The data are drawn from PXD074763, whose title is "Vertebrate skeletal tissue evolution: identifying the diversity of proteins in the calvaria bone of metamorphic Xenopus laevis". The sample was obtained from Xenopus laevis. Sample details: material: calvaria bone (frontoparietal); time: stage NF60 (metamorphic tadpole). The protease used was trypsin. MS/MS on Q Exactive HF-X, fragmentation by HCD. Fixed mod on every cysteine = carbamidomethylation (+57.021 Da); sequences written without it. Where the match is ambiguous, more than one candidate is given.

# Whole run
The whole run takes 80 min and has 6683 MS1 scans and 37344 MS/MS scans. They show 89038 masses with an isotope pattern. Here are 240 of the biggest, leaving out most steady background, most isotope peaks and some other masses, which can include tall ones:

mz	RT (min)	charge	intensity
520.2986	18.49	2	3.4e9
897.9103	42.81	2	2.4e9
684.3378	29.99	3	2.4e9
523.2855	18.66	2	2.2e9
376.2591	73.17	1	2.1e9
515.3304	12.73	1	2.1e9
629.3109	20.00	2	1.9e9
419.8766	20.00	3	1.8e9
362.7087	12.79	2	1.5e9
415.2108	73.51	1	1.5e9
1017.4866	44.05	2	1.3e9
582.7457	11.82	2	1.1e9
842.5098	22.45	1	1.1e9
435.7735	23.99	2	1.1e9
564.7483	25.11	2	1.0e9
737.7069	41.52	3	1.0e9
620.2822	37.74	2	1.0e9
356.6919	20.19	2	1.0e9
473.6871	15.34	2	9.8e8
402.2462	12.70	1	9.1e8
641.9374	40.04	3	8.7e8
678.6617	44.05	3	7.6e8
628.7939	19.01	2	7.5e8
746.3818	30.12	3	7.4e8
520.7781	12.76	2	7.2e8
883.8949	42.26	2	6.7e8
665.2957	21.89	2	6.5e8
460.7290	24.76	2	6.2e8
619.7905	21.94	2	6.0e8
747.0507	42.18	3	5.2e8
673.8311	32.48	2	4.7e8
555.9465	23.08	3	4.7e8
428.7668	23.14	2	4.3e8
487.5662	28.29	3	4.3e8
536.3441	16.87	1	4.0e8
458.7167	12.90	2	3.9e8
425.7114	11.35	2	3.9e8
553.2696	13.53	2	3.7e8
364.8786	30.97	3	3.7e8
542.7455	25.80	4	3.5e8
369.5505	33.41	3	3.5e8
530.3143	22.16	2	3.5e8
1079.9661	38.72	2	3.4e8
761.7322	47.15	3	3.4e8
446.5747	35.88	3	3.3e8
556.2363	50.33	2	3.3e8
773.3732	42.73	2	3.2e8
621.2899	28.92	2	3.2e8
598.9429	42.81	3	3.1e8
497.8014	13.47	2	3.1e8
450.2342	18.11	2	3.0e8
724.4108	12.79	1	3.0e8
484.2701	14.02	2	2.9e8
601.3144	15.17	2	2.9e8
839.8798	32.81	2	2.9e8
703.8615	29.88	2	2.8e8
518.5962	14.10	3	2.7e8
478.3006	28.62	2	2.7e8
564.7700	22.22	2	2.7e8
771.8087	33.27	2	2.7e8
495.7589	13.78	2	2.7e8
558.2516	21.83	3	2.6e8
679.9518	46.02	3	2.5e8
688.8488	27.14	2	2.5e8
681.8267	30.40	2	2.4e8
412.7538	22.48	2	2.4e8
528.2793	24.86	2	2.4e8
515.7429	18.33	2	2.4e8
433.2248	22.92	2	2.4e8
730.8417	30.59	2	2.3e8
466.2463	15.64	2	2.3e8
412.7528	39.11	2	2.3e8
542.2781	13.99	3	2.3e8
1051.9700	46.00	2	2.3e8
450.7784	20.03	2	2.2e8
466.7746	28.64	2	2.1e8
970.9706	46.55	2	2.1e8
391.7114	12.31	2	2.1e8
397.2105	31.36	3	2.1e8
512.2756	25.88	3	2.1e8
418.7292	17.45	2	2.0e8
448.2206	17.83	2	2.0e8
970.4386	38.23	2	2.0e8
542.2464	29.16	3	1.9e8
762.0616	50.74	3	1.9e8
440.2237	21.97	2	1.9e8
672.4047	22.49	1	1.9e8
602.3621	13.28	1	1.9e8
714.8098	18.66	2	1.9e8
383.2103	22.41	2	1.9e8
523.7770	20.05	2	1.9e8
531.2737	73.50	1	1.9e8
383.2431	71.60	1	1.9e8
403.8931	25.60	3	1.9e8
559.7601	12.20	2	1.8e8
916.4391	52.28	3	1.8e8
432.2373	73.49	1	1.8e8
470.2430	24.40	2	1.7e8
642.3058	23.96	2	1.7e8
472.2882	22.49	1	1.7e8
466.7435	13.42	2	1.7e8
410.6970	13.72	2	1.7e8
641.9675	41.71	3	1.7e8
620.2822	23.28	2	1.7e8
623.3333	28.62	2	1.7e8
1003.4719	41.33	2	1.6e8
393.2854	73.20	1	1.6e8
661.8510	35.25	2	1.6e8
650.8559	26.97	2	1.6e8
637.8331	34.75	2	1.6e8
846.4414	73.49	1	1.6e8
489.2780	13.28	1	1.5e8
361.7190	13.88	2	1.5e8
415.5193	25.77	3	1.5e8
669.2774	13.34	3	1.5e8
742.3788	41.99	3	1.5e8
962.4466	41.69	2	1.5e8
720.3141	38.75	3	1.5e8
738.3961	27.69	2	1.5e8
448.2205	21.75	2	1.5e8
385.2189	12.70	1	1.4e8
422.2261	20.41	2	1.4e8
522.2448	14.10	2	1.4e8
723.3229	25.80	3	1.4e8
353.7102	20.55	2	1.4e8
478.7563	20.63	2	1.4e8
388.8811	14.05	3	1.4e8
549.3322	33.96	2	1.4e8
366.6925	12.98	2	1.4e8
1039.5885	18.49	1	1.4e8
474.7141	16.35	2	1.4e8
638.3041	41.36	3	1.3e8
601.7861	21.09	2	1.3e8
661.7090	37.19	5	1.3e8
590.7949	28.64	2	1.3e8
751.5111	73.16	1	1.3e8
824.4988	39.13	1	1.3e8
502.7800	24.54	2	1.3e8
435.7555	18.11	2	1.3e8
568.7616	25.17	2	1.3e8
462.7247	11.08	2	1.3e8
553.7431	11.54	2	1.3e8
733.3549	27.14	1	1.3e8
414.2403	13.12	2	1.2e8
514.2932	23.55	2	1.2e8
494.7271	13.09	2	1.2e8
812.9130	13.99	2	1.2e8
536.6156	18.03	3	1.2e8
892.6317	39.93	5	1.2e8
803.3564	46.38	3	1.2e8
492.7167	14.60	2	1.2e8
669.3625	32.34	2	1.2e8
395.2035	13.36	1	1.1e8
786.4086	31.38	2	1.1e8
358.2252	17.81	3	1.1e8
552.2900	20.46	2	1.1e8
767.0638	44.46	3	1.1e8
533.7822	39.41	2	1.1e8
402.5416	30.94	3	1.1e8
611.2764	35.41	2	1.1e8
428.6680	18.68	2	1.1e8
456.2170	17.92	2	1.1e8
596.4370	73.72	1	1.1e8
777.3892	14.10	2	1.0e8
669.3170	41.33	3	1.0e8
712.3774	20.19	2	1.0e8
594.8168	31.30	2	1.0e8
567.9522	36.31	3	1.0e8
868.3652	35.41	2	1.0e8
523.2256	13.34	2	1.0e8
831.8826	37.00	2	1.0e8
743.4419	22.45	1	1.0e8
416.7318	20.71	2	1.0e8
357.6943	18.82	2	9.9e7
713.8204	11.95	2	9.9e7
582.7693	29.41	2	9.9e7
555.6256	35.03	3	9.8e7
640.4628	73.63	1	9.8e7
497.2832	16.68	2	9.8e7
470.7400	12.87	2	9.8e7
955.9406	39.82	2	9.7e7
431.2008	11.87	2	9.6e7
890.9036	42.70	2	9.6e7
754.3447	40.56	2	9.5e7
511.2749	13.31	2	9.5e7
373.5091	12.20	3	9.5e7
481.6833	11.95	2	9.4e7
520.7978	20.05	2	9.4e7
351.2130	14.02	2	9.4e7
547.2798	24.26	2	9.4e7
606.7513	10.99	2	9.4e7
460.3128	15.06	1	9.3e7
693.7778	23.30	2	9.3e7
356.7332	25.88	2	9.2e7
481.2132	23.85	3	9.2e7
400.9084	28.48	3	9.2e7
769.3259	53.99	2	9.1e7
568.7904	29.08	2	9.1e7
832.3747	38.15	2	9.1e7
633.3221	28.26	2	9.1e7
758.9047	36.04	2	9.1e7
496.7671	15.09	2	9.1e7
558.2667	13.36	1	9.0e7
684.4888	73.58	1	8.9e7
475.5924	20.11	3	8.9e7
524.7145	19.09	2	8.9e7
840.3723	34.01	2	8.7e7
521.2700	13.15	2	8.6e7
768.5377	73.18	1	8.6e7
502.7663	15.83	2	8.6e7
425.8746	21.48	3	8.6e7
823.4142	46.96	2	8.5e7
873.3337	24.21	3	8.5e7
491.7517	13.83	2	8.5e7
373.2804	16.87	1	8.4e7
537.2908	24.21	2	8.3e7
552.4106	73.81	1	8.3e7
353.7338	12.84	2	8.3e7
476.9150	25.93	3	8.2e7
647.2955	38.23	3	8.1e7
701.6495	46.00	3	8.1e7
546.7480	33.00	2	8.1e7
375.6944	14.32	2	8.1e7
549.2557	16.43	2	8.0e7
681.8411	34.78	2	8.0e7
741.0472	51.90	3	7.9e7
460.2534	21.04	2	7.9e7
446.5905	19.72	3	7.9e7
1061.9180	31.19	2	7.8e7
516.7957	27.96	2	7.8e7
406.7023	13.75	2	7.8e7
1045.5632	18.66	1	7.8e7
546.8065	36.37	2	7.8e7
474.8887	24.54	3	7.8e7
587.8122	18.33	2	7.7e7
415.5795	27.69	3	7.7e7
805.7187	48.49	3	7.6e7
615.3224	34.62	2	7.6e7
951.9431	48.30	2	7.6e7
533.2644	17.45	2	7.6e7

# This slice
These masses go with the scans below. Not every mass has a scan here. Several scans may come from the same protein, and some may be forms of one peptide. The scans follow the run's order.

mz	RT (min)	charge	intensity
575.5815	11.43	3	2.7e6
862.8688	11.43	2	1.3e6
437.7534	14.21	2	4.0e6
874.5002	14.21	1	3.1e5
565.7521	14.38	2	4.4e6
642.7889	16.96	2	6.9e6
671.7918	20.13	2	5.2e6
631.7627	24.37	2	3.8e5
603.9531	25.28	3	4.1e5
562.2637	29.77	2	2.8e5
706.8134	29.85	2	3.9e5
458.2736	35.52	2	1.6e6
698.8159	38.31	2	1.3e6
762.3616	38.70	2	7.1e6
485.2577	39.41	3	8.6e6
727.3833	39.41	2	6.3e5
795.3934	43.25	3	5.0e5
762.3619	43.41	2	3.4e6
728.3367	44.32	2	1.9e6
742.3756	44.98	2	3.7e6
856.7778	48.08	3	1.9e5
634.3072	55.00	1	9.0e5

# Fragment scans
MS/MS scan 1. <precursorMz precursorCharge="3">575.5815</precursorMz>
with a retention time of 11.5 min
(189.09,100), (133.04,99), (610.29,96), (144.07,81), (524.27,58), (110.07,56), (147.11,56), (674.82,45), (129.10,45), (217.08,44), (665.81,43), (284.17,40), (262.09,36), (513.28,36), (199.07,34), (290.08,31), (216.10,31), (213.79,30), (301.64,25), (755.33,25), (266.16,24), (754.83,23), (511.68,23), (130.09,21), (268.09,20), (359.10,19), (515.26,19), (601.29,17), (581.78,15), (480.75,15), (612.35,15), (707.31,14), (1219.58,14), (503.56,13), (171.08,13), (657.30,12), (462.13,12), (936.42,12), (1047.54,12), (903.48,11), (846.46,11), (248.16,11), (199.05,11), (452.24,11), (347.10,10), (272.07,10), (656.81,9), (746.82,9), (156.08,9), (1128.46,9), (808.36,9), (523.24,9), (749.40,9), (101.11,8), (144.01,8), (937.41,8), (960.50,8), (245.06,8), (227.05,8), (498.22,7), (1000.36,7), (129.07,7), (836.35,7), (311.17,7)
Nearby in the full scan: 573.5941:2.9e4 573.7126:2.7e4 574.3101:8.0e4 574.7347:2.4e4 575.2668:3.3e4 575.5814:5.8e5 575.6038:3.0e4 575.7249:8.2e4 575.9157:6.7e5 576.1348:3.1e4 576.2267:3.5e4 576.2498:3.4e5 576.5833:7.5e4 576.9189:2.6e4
Fragment annotation:
147.11  y1
284.17  y2
513.28  y4
612.35  y5
749.40  y6
846.46  y7
903.48  y8
452.24  y8++
960.50  y9
480.75  y9++
1047.54  y10
524.27  y10++
581.78  y11++
1219.58  y12
610.29  y12++
674.82  y13++
754.83  y14++
503.56  y14+++
217.08  b2
129.10  y1-H2O
130.09  y1-NH3
266.16  y2-H2O
515.26  y10-H2O++
601.29  y12-H2O++
665.81  y13-H2O++
199.07  b2-H2O
359.10  b3-H2O
189.09  a2
262.09  internal TC
272.07  internal CE-H2O
290.08  internal CE
347.10  internal CEG
462.13  internal CEGD
101.11  K immonium
110.07  H immonium
133.04  C(cam) immonium
755.33  y14++ isotope
Shortlist:
- DTCEGDSGGPHVTQHK [high]
Protein: Coagulation factor IX (f9.L, A0A1L8F826)

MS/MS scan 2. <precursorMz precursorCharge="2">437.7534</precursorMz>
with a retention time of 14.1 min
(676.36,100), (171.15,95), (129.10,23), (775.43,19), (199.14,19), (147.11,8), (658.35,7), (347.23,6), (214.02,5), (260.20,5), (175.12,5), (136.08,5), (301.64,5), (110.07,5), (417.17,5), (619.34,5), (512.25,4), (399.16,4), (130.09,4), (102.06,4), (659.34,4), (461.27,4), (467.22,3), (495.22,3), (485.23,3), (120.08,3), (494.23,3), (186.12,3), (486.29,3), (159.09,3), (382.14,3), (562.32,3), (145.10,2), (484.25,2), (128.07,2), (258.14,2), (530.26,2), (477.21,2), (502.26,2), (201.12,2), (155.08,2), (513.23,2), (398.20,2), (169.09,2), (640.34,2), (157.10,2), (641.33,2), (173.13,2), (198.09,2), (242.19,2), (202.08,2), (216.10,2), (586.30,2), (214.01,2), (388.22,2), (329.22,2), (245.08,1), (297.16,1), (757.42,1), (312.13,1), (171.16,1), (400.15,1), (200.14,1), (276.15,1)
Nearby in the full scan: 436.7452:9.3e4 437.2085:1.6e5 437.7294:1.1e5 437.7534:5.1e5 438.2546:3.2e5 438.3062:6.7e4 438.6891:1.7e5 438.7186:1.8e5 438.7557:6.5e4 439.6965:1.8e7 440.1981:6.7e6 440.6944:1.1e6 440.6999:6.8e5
Fragment annotation:
147.11  y1
260.20  y2
347.23  y3
461.27  y4
562.32  y5
619.34  y6
676.36  y7
775.43  y8
388.22  y8++
199.14  b2
129.10  y1-H2O
130.09  y1-NH3
242.19  y2-H2O
329.22  y3-H2O
658.35  y7-H2O
659.34  y7-NH3
757.42  y8-H2O
171.15  a2
157.10  internal VG
173.13  internal SL-CO
198.09  internal TN-H2O
201.12  internal SL
202.08  internal NS
216.10  internal TN
Shortlist:
- VVGGTNSLK [high]
Protein: Coagulation factor IX (f9.L, A0A1L8F826)

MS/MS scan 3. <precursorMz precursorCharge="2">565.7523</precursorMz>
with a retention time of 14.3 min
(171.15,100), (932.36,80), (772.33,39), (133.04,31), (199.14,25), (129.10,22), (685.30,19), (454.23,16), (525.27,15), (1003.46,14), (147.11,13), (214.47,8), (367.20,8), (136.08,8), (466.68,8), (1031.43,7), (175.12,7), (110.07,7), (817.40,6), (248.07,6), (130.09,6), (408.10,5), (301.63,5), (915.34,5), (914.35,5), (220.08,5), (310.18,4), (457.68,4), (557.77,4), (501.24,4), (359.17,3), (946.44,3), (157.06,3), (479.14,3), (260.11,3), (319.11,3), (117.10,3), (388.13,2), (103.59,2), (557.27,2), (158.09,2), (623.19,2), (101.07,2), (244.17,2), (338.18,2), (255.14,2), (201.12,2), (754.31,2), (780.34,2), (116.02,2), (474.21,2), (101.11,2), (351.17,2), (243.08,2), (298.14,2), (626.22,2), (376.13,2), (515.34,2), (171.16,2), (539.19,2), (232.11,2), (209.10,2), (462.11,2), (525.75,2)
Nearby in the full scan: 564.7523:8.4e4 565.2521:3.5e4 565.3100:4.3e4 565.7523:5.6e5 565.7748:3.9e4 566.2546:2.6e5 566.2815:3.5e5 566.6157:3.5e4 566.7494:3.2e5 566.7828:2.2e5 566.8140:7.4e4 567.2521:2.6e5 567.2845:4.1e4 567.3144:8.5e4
Fragment annotation:
147.11  y1
310.18  y2
367.20  y3
454.23  y4
525.27  y5
685.30  y6
772.33  y7
932.36  y8
466.68  y8++
1031.43  y9
199.14  b2
359.17  b3
129.10  y1-H2O
130.09  y1-NH3
754.31  y7-H2O
914.35  y8-H2O
915.34  y8-NH3
457.68  y8-H2O++
171.15  a2
220.08  internal CS-CO
232.11  internal VC-CO
248.07  internal CS
260.11  internal VC
319.11  internal SCA
376.13  internal CASG
408.10  internal CSC
479.14  internal CSCA
101.11  K immonium
133.04  C(cam) immonium
136.08  Y immonium
Shortlist:
- VVCSCASGYK [high]
Protein: Coagulation factor IX (f9.L, A0A1L8F826)

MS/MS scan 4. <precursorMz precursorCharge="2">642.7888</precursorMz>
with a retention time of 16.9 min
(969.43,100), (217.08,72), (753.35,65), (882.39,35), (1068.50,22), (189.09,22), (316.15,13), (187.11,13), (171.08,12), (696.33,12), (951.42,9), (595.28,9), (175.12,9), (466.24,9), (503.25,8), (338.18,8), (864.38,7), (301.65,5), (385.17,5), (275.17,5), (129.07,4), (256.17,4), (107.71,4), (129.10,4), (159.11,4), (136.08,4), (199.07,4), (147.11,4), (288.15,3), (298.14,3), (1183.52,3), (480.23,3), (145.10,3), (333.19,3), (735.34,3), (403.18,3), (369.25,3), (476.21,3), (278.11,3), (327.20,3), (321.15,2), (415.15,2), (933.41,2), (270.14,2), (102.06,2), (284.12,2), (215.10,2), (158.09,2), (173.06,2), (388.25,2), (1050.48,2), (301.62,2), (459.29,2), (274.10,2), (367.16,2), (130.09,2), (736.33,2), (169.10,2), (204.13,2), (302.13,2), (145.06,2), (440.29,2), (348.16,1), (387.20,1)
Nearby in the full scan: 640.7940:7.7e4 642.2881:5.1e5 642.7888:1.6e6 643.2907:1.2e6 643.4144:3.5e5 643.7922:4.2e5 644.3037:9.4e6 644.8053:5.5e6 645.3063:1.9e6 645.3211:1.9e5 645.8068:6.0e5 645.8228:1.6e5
Fragment annotation:
175.12  y1
338.18  y2
466.24  y3
595.28  y4
696.33  y5
753.35  y6
882.39  y7
969.43  y8
1068.50  y9
1183.52  y10
217.08  b2
316.15  b3
403.18  b4
158.09  y1-NH3
321.15  y2-NH3
735.34  y6-H2O
736.33  y6-NH3
864.38  y7-H2O
951.42  y8-H2O
476.21  y8-H2O++
1050.48  y9-H2O
199.07  b2-H2O
298.14  b3-H2O
385.17  b4-H2O
189.09  a2
288.15  a3
159.11  internal VS-CO
169.10  internal VS-H2O
187.11  internal VS
215.10  internal DV
274.10  internal SEG
284.12  internal DVS-H2O
302.13  internal DVS
102.06  E immonium
136.08  Y immonium
Shortlist:
- TDVSEGTEQYR [high]
Protein: Coagulation factor IX (f9.L, A0A1L8F826)

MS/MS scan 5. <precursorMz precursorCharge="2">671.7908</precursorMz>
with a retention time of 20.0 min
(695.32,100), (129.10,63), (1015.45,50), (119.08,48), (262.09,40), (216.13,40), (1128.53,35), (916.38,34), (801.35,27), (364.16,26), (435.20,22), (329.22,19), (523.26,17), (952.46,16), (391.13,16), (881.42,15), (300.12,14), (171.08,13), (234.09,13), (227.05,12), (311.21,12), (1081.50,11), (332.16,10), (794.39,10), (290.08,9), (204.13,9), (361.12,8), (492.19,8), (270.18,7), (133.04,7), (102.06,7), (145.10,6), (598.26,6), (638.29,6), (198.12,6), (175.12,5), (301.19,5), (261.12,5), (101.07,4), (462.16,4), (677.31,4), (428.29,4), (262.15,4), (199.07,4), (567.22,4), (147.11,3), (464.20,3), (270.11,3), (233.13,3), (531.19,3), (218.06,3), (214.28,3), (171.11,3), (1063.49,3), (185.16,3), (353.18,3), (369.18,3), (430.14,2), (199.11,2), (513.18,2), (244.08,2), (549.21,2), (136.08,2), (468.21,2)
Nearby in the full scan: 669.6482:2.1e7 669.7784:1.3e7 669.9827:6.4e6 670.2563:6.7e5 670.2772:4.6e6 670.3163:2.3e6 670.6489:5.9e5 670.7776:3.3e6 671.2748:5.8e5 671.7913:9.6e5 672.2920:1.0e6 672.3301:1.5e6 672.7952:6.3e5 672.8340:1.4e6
Fragment annotation:
147.11  y1
204.13  y2
364.16  y3
435.20  y4
598.26  y5
695.32  y6
794.39  y7
881.42  y8
952.46  y9
1081.50  y10
262.09  b2
391.13  b3
462.16  b4
129.10  y1-H2O
1063.49  y10-H2O
244.08  b2-H2O
531.19  b5-H2O
234.09  a2
332.16  internal PYA
361.12  internal CEA
492.19  internal PYAC
102.06  E immonium
133.04  C(cam) immonium
136.08  Y immonium
Shortlist:
- TCEASVPYACGK [high]
Protein: Coagulation factor IX (f9.L, A0A1L8F826)
Likely interfering peptide: SKIVDYDYNAR, 2+, precursor 672.33. Ions: y1 175.12, b2 216.13, b3 329.22, b4 428.29, y4 523.26, y5 638.29, y6 801.35, y7 916.38, y8 1015.45, y9 1128.53

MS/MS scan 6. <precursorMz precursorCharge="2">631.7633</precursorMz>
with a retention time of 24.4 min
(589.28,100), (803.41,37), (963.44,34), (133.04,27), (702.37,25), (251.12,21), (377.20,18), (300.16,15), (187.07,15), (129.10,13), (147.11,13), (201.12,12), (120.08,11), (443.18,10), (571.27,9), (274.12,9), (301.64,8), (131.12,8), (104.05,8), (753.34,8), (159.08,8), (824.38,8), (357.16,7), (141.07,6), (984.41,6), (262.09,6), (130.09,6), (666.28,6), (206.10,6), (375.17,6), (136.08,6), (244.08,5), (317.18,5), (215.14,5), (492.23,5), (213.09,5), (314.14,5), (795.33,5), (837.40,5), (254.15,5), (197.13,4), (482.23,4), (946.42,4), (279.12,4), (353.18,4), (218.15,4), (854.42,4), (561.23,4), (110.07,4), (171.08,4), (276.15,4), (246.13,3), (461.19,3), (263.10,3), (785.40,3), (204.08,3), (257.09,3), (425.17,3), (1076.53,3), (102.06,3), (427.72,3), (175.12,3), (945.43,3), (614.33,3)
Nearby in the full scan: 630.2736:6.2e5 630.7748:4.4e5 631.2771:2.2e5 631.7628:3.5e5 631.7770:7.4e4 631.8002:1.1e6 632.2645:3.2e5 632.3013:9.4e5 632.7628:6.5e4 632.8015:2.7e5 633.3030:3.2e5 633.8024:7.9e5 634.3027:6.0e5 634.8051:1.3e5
Fragment annotation:
147.11  y1
218.15  y2
753.34  y7
824.38  y8
984.41  y9
279.12  b2
129.10  y1-H2O
130.09  y1-NH3
201.12  y2-NH3
251.12  a2
102.06  E immonium
104.05  M immonium
120.08  F immonium
133.04  C(cam) immonium
136.08  Y immonium
Shortlist:
- MFCAGYADEAK [fairly high]
Protein: Coagulation factor IX (f9.L, A0A1L8F826)

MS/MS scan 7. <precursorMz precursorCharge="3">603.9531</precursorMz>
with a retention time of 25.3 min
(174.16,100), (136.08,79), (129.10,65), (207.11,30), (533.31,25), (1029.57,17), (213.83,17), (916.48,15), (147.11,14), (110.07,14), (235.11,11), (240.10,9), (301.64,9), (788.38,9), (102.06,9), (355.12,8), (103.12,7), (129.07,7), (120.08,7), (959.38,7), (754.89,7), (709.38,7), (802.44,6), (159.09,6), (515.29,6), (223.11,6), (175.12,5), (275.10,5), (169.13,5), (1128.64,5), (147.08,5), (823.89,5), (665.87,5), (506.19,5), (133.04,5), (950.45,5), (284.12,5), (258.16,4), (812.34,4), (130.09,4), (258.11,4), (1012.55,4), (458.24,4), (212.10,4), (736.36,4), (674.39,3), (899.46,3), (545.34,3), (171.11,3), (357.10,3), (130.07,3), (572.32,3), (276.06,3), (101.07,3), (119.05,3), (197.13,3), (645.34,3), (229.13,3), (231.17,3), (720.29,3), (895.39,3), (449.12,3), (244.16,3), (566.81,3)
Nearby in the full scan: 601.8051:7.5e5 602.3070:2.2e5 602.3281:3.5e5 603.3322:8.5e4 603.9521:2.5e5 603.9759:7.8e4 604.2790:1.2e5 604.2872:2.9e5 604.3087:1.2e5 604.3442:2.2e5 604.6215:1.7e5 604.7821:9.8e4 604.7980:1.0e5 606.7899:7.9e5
Fragment annotation:
147.11  y1
545.34  y4
674.39  y5
802.44  y6
916.48  y7
1029.57  y8
1128.64  y9
788.38  y13++
823.89  y14++
235.11  b2
129.10  y1-H2O
130.09  y1-NH3
899.46  y7-NH3
1012.55  y8-NH3
207.11  a2
101.07  Q immonium
102.06  E immonium
133.04  C(cam) immonium
136.08  Y immonium
Shortlist:
- YAGDDCVLNQEELRK [high]
Protein: Protein S100-G (LOC108700424, A0A1L8F535)

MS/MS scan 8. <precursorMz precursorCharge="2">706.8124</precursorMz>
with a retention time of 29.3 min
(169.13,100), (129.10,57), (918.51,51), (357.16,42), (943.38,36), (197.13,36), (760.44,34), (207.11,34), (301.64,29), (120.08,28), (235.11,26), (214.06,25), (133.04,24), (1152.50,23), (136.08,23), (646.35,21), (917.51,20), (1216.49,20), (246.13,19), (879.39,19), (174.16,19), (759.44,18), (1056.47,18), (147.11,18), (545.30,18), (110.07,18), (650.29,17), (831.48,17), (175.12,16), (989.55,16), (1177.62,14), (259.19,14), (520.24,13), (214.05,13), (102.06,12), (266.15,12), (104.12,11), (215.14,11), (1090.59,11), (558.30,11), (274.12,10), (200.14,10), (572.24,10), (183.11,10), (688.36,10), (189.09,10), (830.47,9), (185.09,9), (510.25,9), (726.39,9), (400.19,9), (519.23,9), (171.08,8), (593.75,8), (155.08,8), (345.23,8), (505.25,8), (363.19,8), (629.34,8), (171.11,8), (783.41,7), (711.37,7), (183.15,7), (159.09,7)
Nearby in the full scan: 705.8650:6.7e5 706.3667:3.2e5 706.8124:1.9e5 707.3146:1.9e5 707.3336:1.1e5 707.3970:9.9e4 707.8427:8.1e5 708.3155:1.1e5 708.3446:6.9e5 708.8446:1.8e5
Fragment annotation:
147.11  y1
363.19  y3
510.25  y4
943.38  y8
1056.47  y9
1216.49  y10
197.13  b2
357.16  b3
129.10  y1-H2O
879.39  y8-CH4SO
1152.50  y10-CH4SO
169.13  a2
120.08  F immonium
133.04  C(cam) immonium
Shortlist:
- PVCIGNM[Oxidation]DFTDK [high]
Protein: Coagulation factor IX (f9.L, A0A1L8F826)

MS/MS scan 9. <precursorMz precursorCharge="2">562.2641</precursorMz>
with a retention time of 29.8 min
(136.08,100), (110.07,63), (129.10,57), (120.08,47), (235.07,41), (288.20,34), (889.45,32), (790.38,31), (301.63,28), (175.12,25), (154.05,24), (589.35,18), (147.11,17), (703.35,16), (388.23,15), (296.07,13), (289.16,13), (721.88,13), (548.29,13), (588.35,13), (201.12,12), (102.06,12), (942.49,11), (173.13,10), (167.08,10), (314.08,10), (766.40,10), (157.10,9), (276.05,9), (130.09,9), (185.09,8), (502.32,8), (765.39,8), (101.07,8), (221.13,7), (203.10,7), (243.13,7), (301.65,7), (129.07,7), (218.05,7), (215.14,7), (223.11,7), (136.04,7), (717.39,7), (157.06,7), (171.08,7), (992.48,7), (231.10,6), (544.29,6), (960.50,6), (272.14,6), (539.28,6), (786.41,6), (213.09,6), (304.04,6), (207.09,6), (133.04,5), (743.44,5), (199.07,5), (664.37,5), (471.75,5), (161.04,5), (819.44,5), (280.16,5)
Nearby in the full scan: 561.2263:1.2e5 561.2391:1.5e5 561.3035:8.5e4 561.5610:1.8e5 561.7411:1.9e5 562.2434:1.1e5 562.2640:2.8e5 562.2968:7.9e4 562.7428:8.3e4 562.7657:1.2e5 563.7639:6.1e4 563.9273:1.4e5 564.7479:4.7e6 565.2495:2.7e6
Fragment annotation:
175.12  y1
288.20  y2
703.35  y6
790.38  y7
889.45  y8
235.07  b2
171.08  b2-CH4SO
Shortlist:
- SM[Oxidation]VSGWGDLR [high]
Protein: Coagulation factor IX (f9.L, A0A1L8F826)

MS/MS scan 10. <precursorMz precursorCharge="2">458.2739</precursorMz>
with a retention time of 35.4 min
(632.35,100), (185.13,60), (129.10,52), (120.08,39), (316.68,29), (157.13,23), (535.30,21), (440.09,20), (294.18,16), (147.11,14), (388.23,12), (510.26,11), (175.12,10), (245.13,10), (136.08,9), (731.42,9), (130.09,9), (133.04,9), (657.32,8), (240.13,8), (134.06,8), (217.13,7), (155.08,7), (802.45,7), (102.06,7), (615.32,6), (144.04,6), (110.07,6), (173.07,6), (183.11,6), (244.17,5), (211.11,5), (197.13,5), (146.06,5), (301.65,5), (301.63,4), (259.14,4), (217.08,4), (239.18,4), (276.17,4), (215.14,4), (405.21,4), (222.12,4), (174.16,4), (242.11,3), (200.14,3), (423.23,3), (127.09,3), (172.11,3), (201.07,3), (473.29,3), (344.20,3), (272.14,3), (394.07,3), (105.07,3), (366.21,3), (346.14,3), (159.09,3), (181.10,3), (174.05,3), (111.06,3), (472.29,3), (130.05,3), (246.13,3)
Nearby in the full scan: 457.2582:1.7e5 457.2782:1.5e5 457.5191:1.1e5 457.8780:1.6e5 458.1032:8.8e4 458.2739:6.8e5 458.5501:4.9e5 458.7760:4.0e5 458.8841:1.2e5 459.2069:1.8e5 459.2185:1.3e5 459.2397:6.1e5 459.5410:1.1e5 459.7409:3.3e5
Fragment annotation:
175.12  y1
388.23  y3
535.30  y4
632.35  y5
316.68  y5++
731.42  y6
366.21  y6++
802.45  y7
185.13  b2
272.14  y2-NH3
615.32  y5-NH3
157.13  a2
197.13  internal VP
217.13  internal PF-CO
245.13  internal PF
344.20  internal VPF
120.08  F immonium
Shortlist:
- LAVPFVNR [high]
Protein: Coagulation factor IX (f9.L, A0A1L8F826)

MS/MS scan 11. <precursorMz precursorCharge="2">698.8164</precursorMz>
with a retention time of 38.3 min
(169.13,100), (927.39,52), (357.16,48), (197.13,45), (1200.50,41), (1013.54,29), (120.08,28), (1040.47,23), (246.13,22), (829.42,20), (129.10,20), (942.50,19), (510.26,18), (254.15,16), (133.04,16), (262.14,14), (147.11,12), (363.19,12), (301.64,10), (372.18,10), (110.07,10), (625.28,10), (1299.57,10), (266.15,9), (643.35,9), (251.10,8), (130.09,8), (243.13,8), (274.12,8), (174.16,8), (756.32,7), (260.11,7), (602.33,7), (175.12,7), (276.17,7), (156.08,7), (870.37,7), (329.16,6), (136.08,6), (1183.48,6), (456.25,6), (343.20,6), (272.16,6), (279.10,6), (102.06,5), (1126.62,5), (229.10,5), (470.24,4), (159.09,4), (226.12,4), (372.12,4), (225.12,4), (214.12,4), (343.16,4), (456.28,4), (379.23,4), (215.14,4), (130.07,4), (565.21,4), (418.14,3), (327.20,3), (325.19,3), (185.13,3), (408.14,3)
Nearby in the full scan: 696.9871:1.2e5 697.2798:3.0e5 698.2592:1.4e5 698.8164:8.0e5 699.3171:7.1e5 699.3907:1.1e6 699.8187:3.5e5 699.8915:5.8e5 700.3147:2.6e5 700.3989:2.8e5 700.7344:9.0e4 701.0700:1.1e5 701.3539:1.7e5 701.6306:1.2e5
Against scan 8, the neutral mass is about 15.99 Da lighter. Recurring here: that scan's b2, b3, y1, y3 and y4. Moved by the same mass: that scan's y8 to 927.39, y9 to 1040.47, y10 to 1200.50.
Fragment annotation:
147.11  y1
262.14  y2
363.19  y3
510.26  y4
625.28  y5
756.32  y6
870.37  y7
927.39  y8
1040.47  y9
1200.50  y10
1299.57  y11
197.13  b2
357.16  b3
470.24  b4
129.10  y1-H2O
130.09  y1-NH3
1183.48  y10-NH3
169.13  a2
329.16  a3
246.13  internal CI-CO
260.11  internal VC
274.12  internal CI
418.14  internal GNMD
120.08  F immonium
133.04  C(cam) immonium
Shortlist:
- PVCIGNMDFTDK [high]
Protein: Coagulation factor IX (f9.L, A0A1L8F826)

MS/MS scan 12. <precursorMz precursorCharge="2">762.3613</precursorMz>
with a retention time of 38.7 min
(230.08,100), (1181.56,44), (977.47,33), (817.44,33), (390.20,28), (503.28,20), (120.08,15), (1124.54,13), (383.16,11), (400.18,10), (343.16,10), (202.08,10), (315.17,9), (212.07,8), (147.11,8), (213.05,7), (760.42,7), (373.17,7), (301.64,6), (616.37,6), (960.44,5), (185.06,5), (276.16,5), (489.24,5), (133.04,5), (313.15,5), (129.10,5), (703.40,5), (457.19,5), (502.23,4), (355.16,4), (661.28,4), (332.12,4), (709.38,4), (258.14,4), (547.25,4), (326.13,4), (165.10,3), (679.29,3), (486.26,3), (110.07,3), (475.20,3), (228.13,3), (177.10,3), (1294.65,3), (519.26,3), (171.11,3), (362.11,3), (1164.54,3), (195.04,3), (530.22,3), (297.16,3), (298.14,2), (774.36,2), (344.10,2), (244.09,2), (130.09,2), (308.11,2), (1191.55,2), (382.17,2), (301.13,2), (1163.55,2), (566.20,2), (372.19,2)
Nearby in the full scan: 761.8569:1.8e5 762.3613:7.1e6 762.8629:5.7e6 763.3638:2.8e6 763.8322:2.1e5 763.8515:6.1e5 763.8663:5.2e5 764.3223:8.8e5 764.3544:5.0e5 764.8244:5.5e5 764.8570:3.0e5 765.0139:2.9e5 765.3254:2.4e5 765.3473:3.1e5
Fragment annotation:
147.11  y1
276.16  y2
390.20  y3
503.28  y4
616.37  y5
703.40  y6
760.42  y7
817.44  y8
977.47  y9
489.24  y9++
1124.54  y10
1181.56  y11
1294.65  y12
230.08  b2
343.16  b3
400.18  b4
547.25  b5
129.10  y1-H2O
130.09  y1-NH3
258.14  y2-H2O
372.19  y3-H2O
373.17  y3-NH3
486.26  y4-NH3
960.44  y9-NH3
1163.55  y11-H2O
1164.54  y11-NH3
212.07  b2-H2O
213.05  b2-NH3
326.13  b3-NH3
382.17  b4-H2O
383.16  b4-NH3
530.22  b5-NH3
202.08  a2
315.17  a3
519.26  a5
171.11  internal IG
228.13  internal NI
244.09  internal NE
308.11  internal FC
362.11  internal CGGS
120.08  F immonium
133.04  C(cam) immonium
Shortlist:
- DNIGFCGGSIINEK [high]
Protein: Coagulation factor IX (f9.L, A0A1L8F826)

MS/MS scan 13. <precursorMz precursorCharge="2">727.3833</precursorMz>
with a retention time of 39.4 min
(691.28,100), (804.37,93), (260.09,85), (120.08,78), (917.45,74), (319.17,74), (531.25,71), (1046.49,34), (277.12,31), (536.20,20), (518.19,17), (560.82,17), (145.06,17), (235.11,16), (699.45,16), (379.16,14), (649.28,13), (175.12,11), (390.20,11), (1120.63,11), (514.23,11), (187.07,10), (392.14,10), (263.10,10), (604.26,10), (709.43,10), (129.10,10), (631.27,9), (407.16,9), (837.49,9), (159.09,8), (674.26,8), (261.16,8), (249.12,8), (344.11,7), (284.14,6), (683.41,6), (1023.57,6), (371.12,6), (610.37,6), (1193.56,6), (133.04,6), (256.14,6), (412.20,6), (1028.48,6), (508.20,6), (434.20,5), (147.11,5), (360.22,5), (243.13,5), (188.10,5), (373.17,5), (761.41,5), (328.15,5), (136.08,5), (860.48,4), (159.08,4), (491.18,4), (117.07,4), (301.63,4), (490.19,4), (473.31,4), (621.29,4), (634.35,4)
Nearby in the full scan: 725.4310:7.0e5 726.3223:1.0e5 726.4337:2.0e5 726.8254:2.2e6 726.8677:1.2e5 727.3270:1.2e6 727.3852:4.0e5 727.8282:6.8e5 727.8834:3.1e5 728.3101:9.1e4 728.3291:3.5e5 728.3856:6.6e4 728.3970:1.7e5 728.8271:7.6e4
Fragment annotation:
147.11  y1
261.16  y2
360.22  y3
473.31  y4
610.37  y5
709.43  y6
837.49  y7
1023.57  y8
1120.63  y9
560.82  y9++
634.35  y10++
187.07  b2
129.10  y1-H2O
159.08  a2
120.08  F immonium
159.09  W immonium
Shortlist:
- GEFPWQVHLVNK [high]
Protein: Coagulation factor IX (f9.L, A0A1L8F826)
Likely interfering peptide: SGDFELLCPDGSR, 2+, precursor 726.83. Ions: b2 145.06, y1 175.12, b3 260.09, y3 319.17, b4 407.16, y4 434.20, y5 531.25, b5 536.20, b6 649.28, y6 691.28, y7 804.37, y8 917.45, y9 1046.49, y10 1193.56

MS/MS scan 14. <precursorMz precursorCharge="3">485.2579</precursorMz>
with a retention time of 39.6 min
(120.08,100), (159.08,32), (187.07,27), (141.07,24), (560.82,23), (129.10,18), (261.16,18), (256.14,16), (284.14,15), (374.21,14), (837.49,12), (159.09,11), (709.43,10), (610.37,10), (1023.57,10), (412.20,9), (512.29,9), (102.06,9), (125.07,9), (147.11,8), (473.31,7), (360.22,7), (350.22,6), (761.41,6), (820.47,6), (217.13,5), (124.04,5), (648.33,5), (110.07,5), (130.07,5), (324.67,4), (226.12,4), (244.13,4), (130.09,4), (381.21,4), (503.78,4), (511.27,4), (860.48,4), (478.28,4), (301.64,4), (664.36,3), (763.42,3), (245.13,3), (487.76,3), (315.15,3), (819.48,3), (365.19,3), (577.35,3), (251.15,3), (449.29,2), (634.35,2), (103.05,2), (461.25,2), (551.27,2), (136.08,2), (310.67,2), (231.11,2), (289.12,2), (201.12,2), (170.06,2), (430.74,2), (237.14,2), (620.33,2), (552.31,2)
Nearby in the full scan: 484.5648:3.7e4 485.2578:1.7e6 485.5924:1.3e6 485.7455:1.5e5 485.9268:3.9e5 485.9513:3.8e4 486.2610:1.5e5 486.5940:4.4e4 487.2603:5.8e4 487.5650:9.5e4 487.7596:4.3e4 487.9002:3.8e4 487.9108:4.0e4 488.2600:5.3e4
Same neutral mass as scan 13, in a different charge state and at about the same time. The peaks in common include that scan's y3, y4, y5, y6, y7, y8, y9++ and y10++.
Fragment annotation:
147.11  y1
261.16  y2
360.22  y3
473.31  y4
610.37  y5
709.43  y6
837.49  y7
1023.57  y8
512.29  y8++
560.82  y9++
374.21  y9+++
634.35  y10++
187.07  b2
129.10  y1-H2O
130.09  y1-NH3
244.13  y2-NH3
820.47  y7-NH3
503.78  y8-NH3++
552.31  y9-NH3++
159.08  a2
217.13  internal FP-CO
237.14  internal VH
245.13  internal FP
251.15  internal HL
256.14  internal PW-CO
284.14  internal PW
315.15  internal WQ
350.22  internal VHL
365.19  internal QVH
412.20  internal PWQ
449.29  internal VHLV
478.28  internal QVHL
511.27  internal PWQV
551.27  internal WQVH
648.33  internal PWQVH
761.41  internal PWQVHL
102.06  E immonium
110.07  H immonium
120.08  F immonium
159.09  W immonium
Shortlist:
- GEFPWQVHLVNK [high]
Protein: Coagulation factor IX (f9.L, A0A1L8F826)

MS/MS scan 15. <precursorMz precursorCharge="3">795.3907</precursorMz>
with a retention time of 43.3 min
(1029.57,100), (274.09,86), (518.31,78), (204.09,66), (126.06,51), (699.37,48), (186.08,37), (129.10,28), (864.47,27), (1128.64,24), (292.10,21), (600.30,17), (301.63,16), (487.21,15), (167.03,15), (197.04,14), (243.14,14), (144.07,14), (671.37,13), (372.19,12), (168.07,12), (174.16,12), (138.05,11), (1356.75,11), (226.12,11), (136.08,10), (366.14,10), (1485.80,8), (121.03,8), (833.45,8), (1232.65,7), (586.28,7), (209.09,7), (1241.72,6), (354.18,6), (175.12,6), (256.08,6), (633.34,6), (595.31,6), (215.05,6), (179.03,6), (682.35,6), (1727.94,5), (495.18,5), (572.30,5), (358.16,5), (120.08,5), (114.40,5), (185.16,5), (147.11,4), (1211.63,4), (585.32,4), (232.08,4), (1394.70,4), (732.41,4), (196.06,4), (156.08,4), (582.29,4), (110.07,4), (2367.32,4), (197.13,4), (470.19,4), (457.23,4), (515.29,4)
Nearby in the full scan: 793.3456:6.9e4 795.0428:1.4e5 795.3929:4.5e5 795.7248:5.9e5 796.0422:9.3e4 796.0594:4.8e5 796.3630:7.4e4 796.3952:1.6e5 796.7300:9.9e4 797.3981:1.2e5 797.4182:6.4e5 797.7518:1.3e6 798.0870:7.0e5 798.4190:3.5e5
Fragment annotation:
175.12  y1
518.31  y4
633.34  y5
732.41  y6
833.45  y7
1029.57  y9
515.29  y9++
1128.64  y10
1241.72  y11
1356.75  y12
1485.80  y13
243.14  b2
372.19  b3
487.21  b4
600.30  b5
699.37  b6
226.12  b2-NH3
354.18  b3-H2O
470.19  b4-NH3
582.29  b5-H2O
682.35  b6-NH3
572.30  a5
671.37  a6
138.05  ox HexNAc fragment
144.07  ox HexNAc fragment
168.07  ox HexNAc-2H2O
186.08  ox HexNAc-H2O
204.09  ox HexNAc
274.09  ox NeuAc-H2O
292.10  ox NeuAc
366.14  ox HexHexNAc
864.47  Y0++
1727.94  Y0
197.13  internal VP
358.16  internal EDI
457.23  internal EDIV
120.08  F immonium
Shortlist:
- NKEDIVPVT[Glycan:O-HexNAc1Hex1NeuAc1]VDPFVR [fairly high]
Protein: Coagulation factor IX (f9.L, A0A1L8F826)

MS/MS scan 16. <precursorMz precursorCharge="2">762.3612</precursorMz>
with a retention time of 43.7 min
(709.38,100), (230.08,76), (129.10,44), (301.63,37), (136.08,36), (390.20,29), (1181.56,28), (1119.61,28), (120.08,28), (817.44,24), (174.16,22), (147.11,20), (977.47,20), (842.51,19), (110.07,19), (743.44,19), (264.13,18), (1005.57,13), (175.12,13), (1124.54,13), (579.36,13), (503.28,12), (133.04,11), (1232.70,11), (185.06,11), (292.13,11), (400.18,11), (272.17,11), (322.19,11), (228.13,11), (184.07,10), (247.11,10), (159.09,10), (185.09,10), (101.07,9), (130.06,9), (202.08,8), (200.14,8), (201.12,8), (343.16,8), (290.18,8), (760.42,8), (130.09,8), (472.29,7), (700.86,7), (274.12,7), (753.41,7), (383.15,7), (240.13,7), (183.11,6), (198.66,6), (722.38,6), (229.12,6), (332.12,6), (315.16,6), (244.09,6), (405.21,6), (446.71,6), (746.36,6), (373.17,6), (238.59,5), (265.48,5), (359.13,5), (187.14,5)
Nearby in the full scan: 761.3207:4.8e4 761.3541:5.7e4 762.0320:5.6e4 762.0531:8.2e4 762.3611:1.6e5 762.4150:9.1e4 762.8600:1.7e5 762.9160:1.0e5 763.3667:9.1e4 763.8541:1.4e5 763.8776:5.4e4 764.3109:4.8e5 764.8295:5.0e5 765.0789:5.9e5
Same precursor as scan 12, but 5 min later. The peaks in common include scan 12's y1, y3, y4, y7, y8, y9, y10 and y11.
Fragment annotation:
147.11  y1
390.20  y3
503.28  y4
760.42  y7
817.44  y8
977.47  y9
1124.54  y10
1181.56  y11
230.08  b2
343.16  b3
400.18  b4
129.10  y1-H2O
130.09  y1-NH3
373.17  y3-NH3
383.15  b4-NH3
202.08  a2
315.16  a3
120.08  F immonium
133.04  C(cam) immonium
Shortlist:
- DNIGFCGGSIINEK [high]
Protein: Coagulation factor IX (f9.L, A0A1L8F826)

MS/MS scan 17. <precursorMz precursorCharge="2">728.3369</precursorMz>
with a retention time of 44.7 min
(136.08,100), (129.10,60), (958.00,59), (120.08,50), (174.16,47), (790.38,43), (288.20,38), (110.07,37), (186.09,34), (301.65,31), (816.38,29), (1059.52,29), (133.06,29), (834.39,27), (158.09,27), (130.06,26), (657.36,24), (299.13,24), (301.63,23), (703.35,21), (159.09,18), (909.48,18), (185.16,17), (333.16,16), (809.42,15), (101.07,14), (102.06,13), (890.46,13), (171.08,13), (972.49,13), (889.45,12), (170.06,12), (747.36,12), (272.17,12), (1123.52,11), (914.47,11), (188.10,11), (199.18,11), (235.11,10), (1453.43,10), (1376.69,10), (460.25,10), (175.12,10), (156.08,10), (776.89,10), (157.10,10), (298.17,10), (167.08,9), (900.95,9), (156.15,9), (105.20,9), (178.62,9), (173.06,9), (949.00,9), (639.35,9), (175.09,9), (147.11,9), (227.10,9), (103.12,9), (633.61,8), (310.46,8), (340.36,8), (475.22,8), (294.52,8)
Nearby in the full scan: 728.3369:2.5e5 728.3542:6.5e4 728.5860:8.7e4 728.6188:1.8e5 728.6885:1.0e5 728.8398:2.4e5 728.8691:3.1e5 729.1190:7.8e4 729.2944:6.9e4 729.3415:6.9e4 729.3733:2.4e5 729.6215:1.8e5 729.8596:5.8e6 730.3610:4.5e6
Compared with scan 9, this peptide measures about 332.15 Da heavier. Recurring here: scan 9's y1, y2, y6, y7 and y8.
Fragment annotation:
175.12  y1
288.20  y2
460.25  y4
703.35  y6
790.38  y7
889.45  y8
1123.52  y10
186.09  b2
333.16  b3
972.49  y9-CH4SO
1059.52  y10-CH4SO
158.09  a2
120.08  F immonium
159.09  W immonium
890.46  y8 isotope
Shortlist:
- NAFSM[Oxidation]VSGWGDLR [high]
Protein: Coagulation factor IX (f9.L, A0A1L8F826)

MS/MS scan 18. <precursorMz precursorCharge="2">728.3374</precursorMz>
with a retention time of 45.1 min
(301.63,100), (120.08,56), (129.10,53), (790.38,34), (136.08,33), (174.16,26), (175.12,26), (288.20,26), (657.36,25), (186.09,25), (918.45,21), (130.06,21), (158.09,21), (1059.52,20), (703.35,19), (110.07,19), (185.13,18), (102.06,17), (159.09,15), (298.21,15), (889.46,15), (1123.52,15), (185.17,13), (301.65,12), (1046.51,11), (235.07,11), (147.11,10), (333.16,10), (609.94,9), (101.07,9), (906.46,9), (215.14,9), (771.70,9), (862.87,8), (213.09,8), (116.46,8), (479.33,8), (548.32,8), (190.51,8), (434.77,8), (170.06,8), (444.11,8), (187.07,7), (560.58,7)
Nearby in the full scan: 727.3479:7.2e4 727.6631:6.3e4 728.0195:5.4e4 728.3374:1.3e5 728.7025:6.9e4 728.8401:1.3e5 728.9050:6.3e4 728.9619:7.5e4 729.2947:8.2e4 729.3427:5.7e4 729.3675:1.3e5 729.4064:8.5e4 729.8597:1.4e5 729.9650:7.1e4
The same precursor as scan 17 and at about the same time. The peaks in common include that scan's b2, b3, y1, y2, y6, y7, y8 and y10.
Fragment annotation:
175.12  y1
288.20  y2
703.35  y6
790.38  y7
889.46  y8
1123.52  y10
186.09  b2
333.16  b3
1059.52  y10-CH4SO
158.09  a2
120.08  F immonium
159.09  W immonium
Shortlist:
- NAFSM[Oxidation]VSGWGDLR [high]
Protein: Coagulation factor IX (f9.L, A0A1L8F826)

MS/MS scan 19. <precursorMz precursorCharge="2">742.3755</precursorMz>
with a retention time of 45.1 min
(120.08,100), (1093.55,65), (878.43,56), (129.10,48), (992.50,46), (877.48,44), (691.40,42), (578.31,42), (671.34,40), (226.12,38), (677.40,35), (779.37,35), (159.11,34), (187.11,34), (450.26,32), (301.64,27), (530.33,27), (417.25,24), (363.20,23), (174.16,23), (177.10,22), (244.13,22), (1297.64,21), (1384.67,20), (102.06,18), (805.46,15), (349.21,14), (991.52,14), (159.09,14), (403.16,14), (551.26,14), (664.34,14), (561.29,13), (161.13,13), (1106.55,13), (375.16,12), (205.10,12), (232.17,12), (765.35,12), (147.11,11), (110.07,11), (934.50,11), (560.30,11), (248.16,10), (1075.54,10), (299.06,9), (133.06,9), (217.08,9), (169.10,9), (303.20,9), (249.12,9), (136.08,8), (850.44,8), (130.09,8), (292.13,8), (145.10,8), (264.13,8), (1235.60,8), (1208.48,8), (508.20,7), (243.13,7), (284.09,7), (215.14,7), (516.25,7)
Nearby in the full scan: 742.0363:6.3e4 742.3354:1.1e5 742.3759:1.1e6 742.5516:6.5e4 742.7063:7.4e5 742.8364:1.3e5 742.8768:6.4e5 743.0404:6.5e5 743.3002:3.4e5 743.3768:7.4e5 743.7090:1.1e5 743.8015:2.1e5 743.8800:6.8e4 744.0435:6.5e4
Fragment annotation:
147.11  y1
248.16  y2
349.21  y3
450.26  y4
578.31  y5
691.40  y6
877.48  y7
992.50  y8
1093.55  y9
1297.64  y11
1384.67  y12
187.11  b2
244.13  b3
129.10  y1-H2O
130.09  y1-NH3
560.30  y5-H2O
561.29  y5-NH3
1075.54  y9-H2O
169.10  b2-H2O
226.12  b3-H2O
159.11  a2
177.10  internal GF-CO
205.10  internal GF
217.08  internal TD
249.12  internal FT
292.13  internal SGF
403.16  internal TDW
516.25  internal TDWI
120.08  F immonium
159.09  W immonium
Shortlist:
- VSGFTDWIQTTTK [high]
Protein: Coagulation factor IX (f9.L, A0A1L8F826)

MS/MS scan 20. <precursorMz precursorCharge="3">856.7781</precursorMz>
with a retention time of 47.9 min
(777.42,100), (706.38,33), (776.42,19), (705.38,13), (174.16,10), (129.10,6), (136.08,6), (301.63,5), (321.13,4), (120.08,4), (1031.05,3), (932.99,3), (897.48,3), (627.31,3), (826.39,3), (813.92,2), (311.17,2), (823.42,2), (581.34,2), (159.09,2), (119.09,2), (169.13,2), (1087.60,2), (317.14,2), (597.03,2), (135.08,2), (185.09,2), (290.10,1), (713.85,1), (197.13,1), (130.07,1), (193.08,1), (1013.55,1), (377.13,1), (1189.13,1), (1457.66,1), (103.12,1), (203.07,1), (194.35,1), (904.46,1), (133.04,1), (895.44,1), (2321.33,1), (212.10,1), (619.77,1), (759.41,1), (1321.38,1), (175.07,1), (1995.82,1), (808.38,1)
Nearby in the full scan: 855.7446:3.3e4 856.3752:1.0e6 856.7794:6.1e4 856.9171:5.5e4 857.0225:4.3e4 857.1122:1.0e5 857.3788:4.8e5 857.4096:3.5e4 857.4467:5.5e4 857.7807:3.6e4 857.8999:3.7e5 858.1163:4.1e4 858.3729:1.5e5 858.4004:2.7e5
Fragment annotation: none made
Shortlist: no reliable match

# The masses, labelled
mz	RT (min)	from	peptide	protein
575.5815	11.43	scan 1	DTCEGDSGGPHVTQHK	f9.L
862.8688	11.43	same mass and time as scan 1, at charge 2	DTCEGDSGGPHVTQHK	f9.L
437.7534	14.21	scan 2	VVGGTNSLK	f9.L
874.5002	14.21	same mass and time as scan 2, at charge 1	VVGGTNSLK	f9.L
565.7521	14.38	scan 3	VVCSCASGYK	f9.L
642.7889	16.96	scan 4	TDVSEGTEQYR	f9.L
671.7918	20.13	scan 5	TCEASVPYACGK	f9.L
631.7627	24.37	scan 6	MFCAGYADEAK	f9.L
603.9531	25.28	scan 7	YAGDDCVLNQEELRK	Protein S100-G (A0A1L8F535)
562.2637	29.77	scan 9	SM[Oxidation]VSGWGDLR	f9.L
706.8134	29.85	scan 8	PVCIGNM[Oxidation]DFTDK	f9.L
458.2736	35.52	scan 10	LAVPFVNR	f9.L
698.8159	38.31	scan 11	PVCIGNMDFTDK	f9.L
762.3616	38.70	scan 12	DNIGFCGGSIINEK	f9.L
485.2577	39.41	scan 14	GEFPWQVHLVNK	f9.L
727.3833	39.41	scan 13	GEFPWQVHLVNK	f9.L
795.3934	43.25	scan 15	NKEDIVPVT[Glycan:O-HexNAc1Hex1NeuAc1]VDPFVR	f9.L
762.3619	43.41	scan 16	DNIGFCGGSIINEK	f9.L
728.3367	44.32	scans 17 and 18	NAFSM[Oxidation]VSGWGDLR	f9.L
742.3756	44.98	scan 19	VSGFTDWIQTTTK	f9.L
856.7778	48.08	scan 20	no label	-
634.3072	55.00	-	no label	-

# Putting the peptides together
- Scans 1, 2, 3, 4, 5, 6, 8, 9, 10, 11, 12, 13, 14, 15, 16, 17, 18 and 19: 14 peptides of Coagulation factor IX (f9.L, A0A1L8F826). These scans cover residues 148-157, 164-175, 213-262, 286-296, 334-345, 350-362, 374-381, 396-422 and 449-461 of its 463 residues.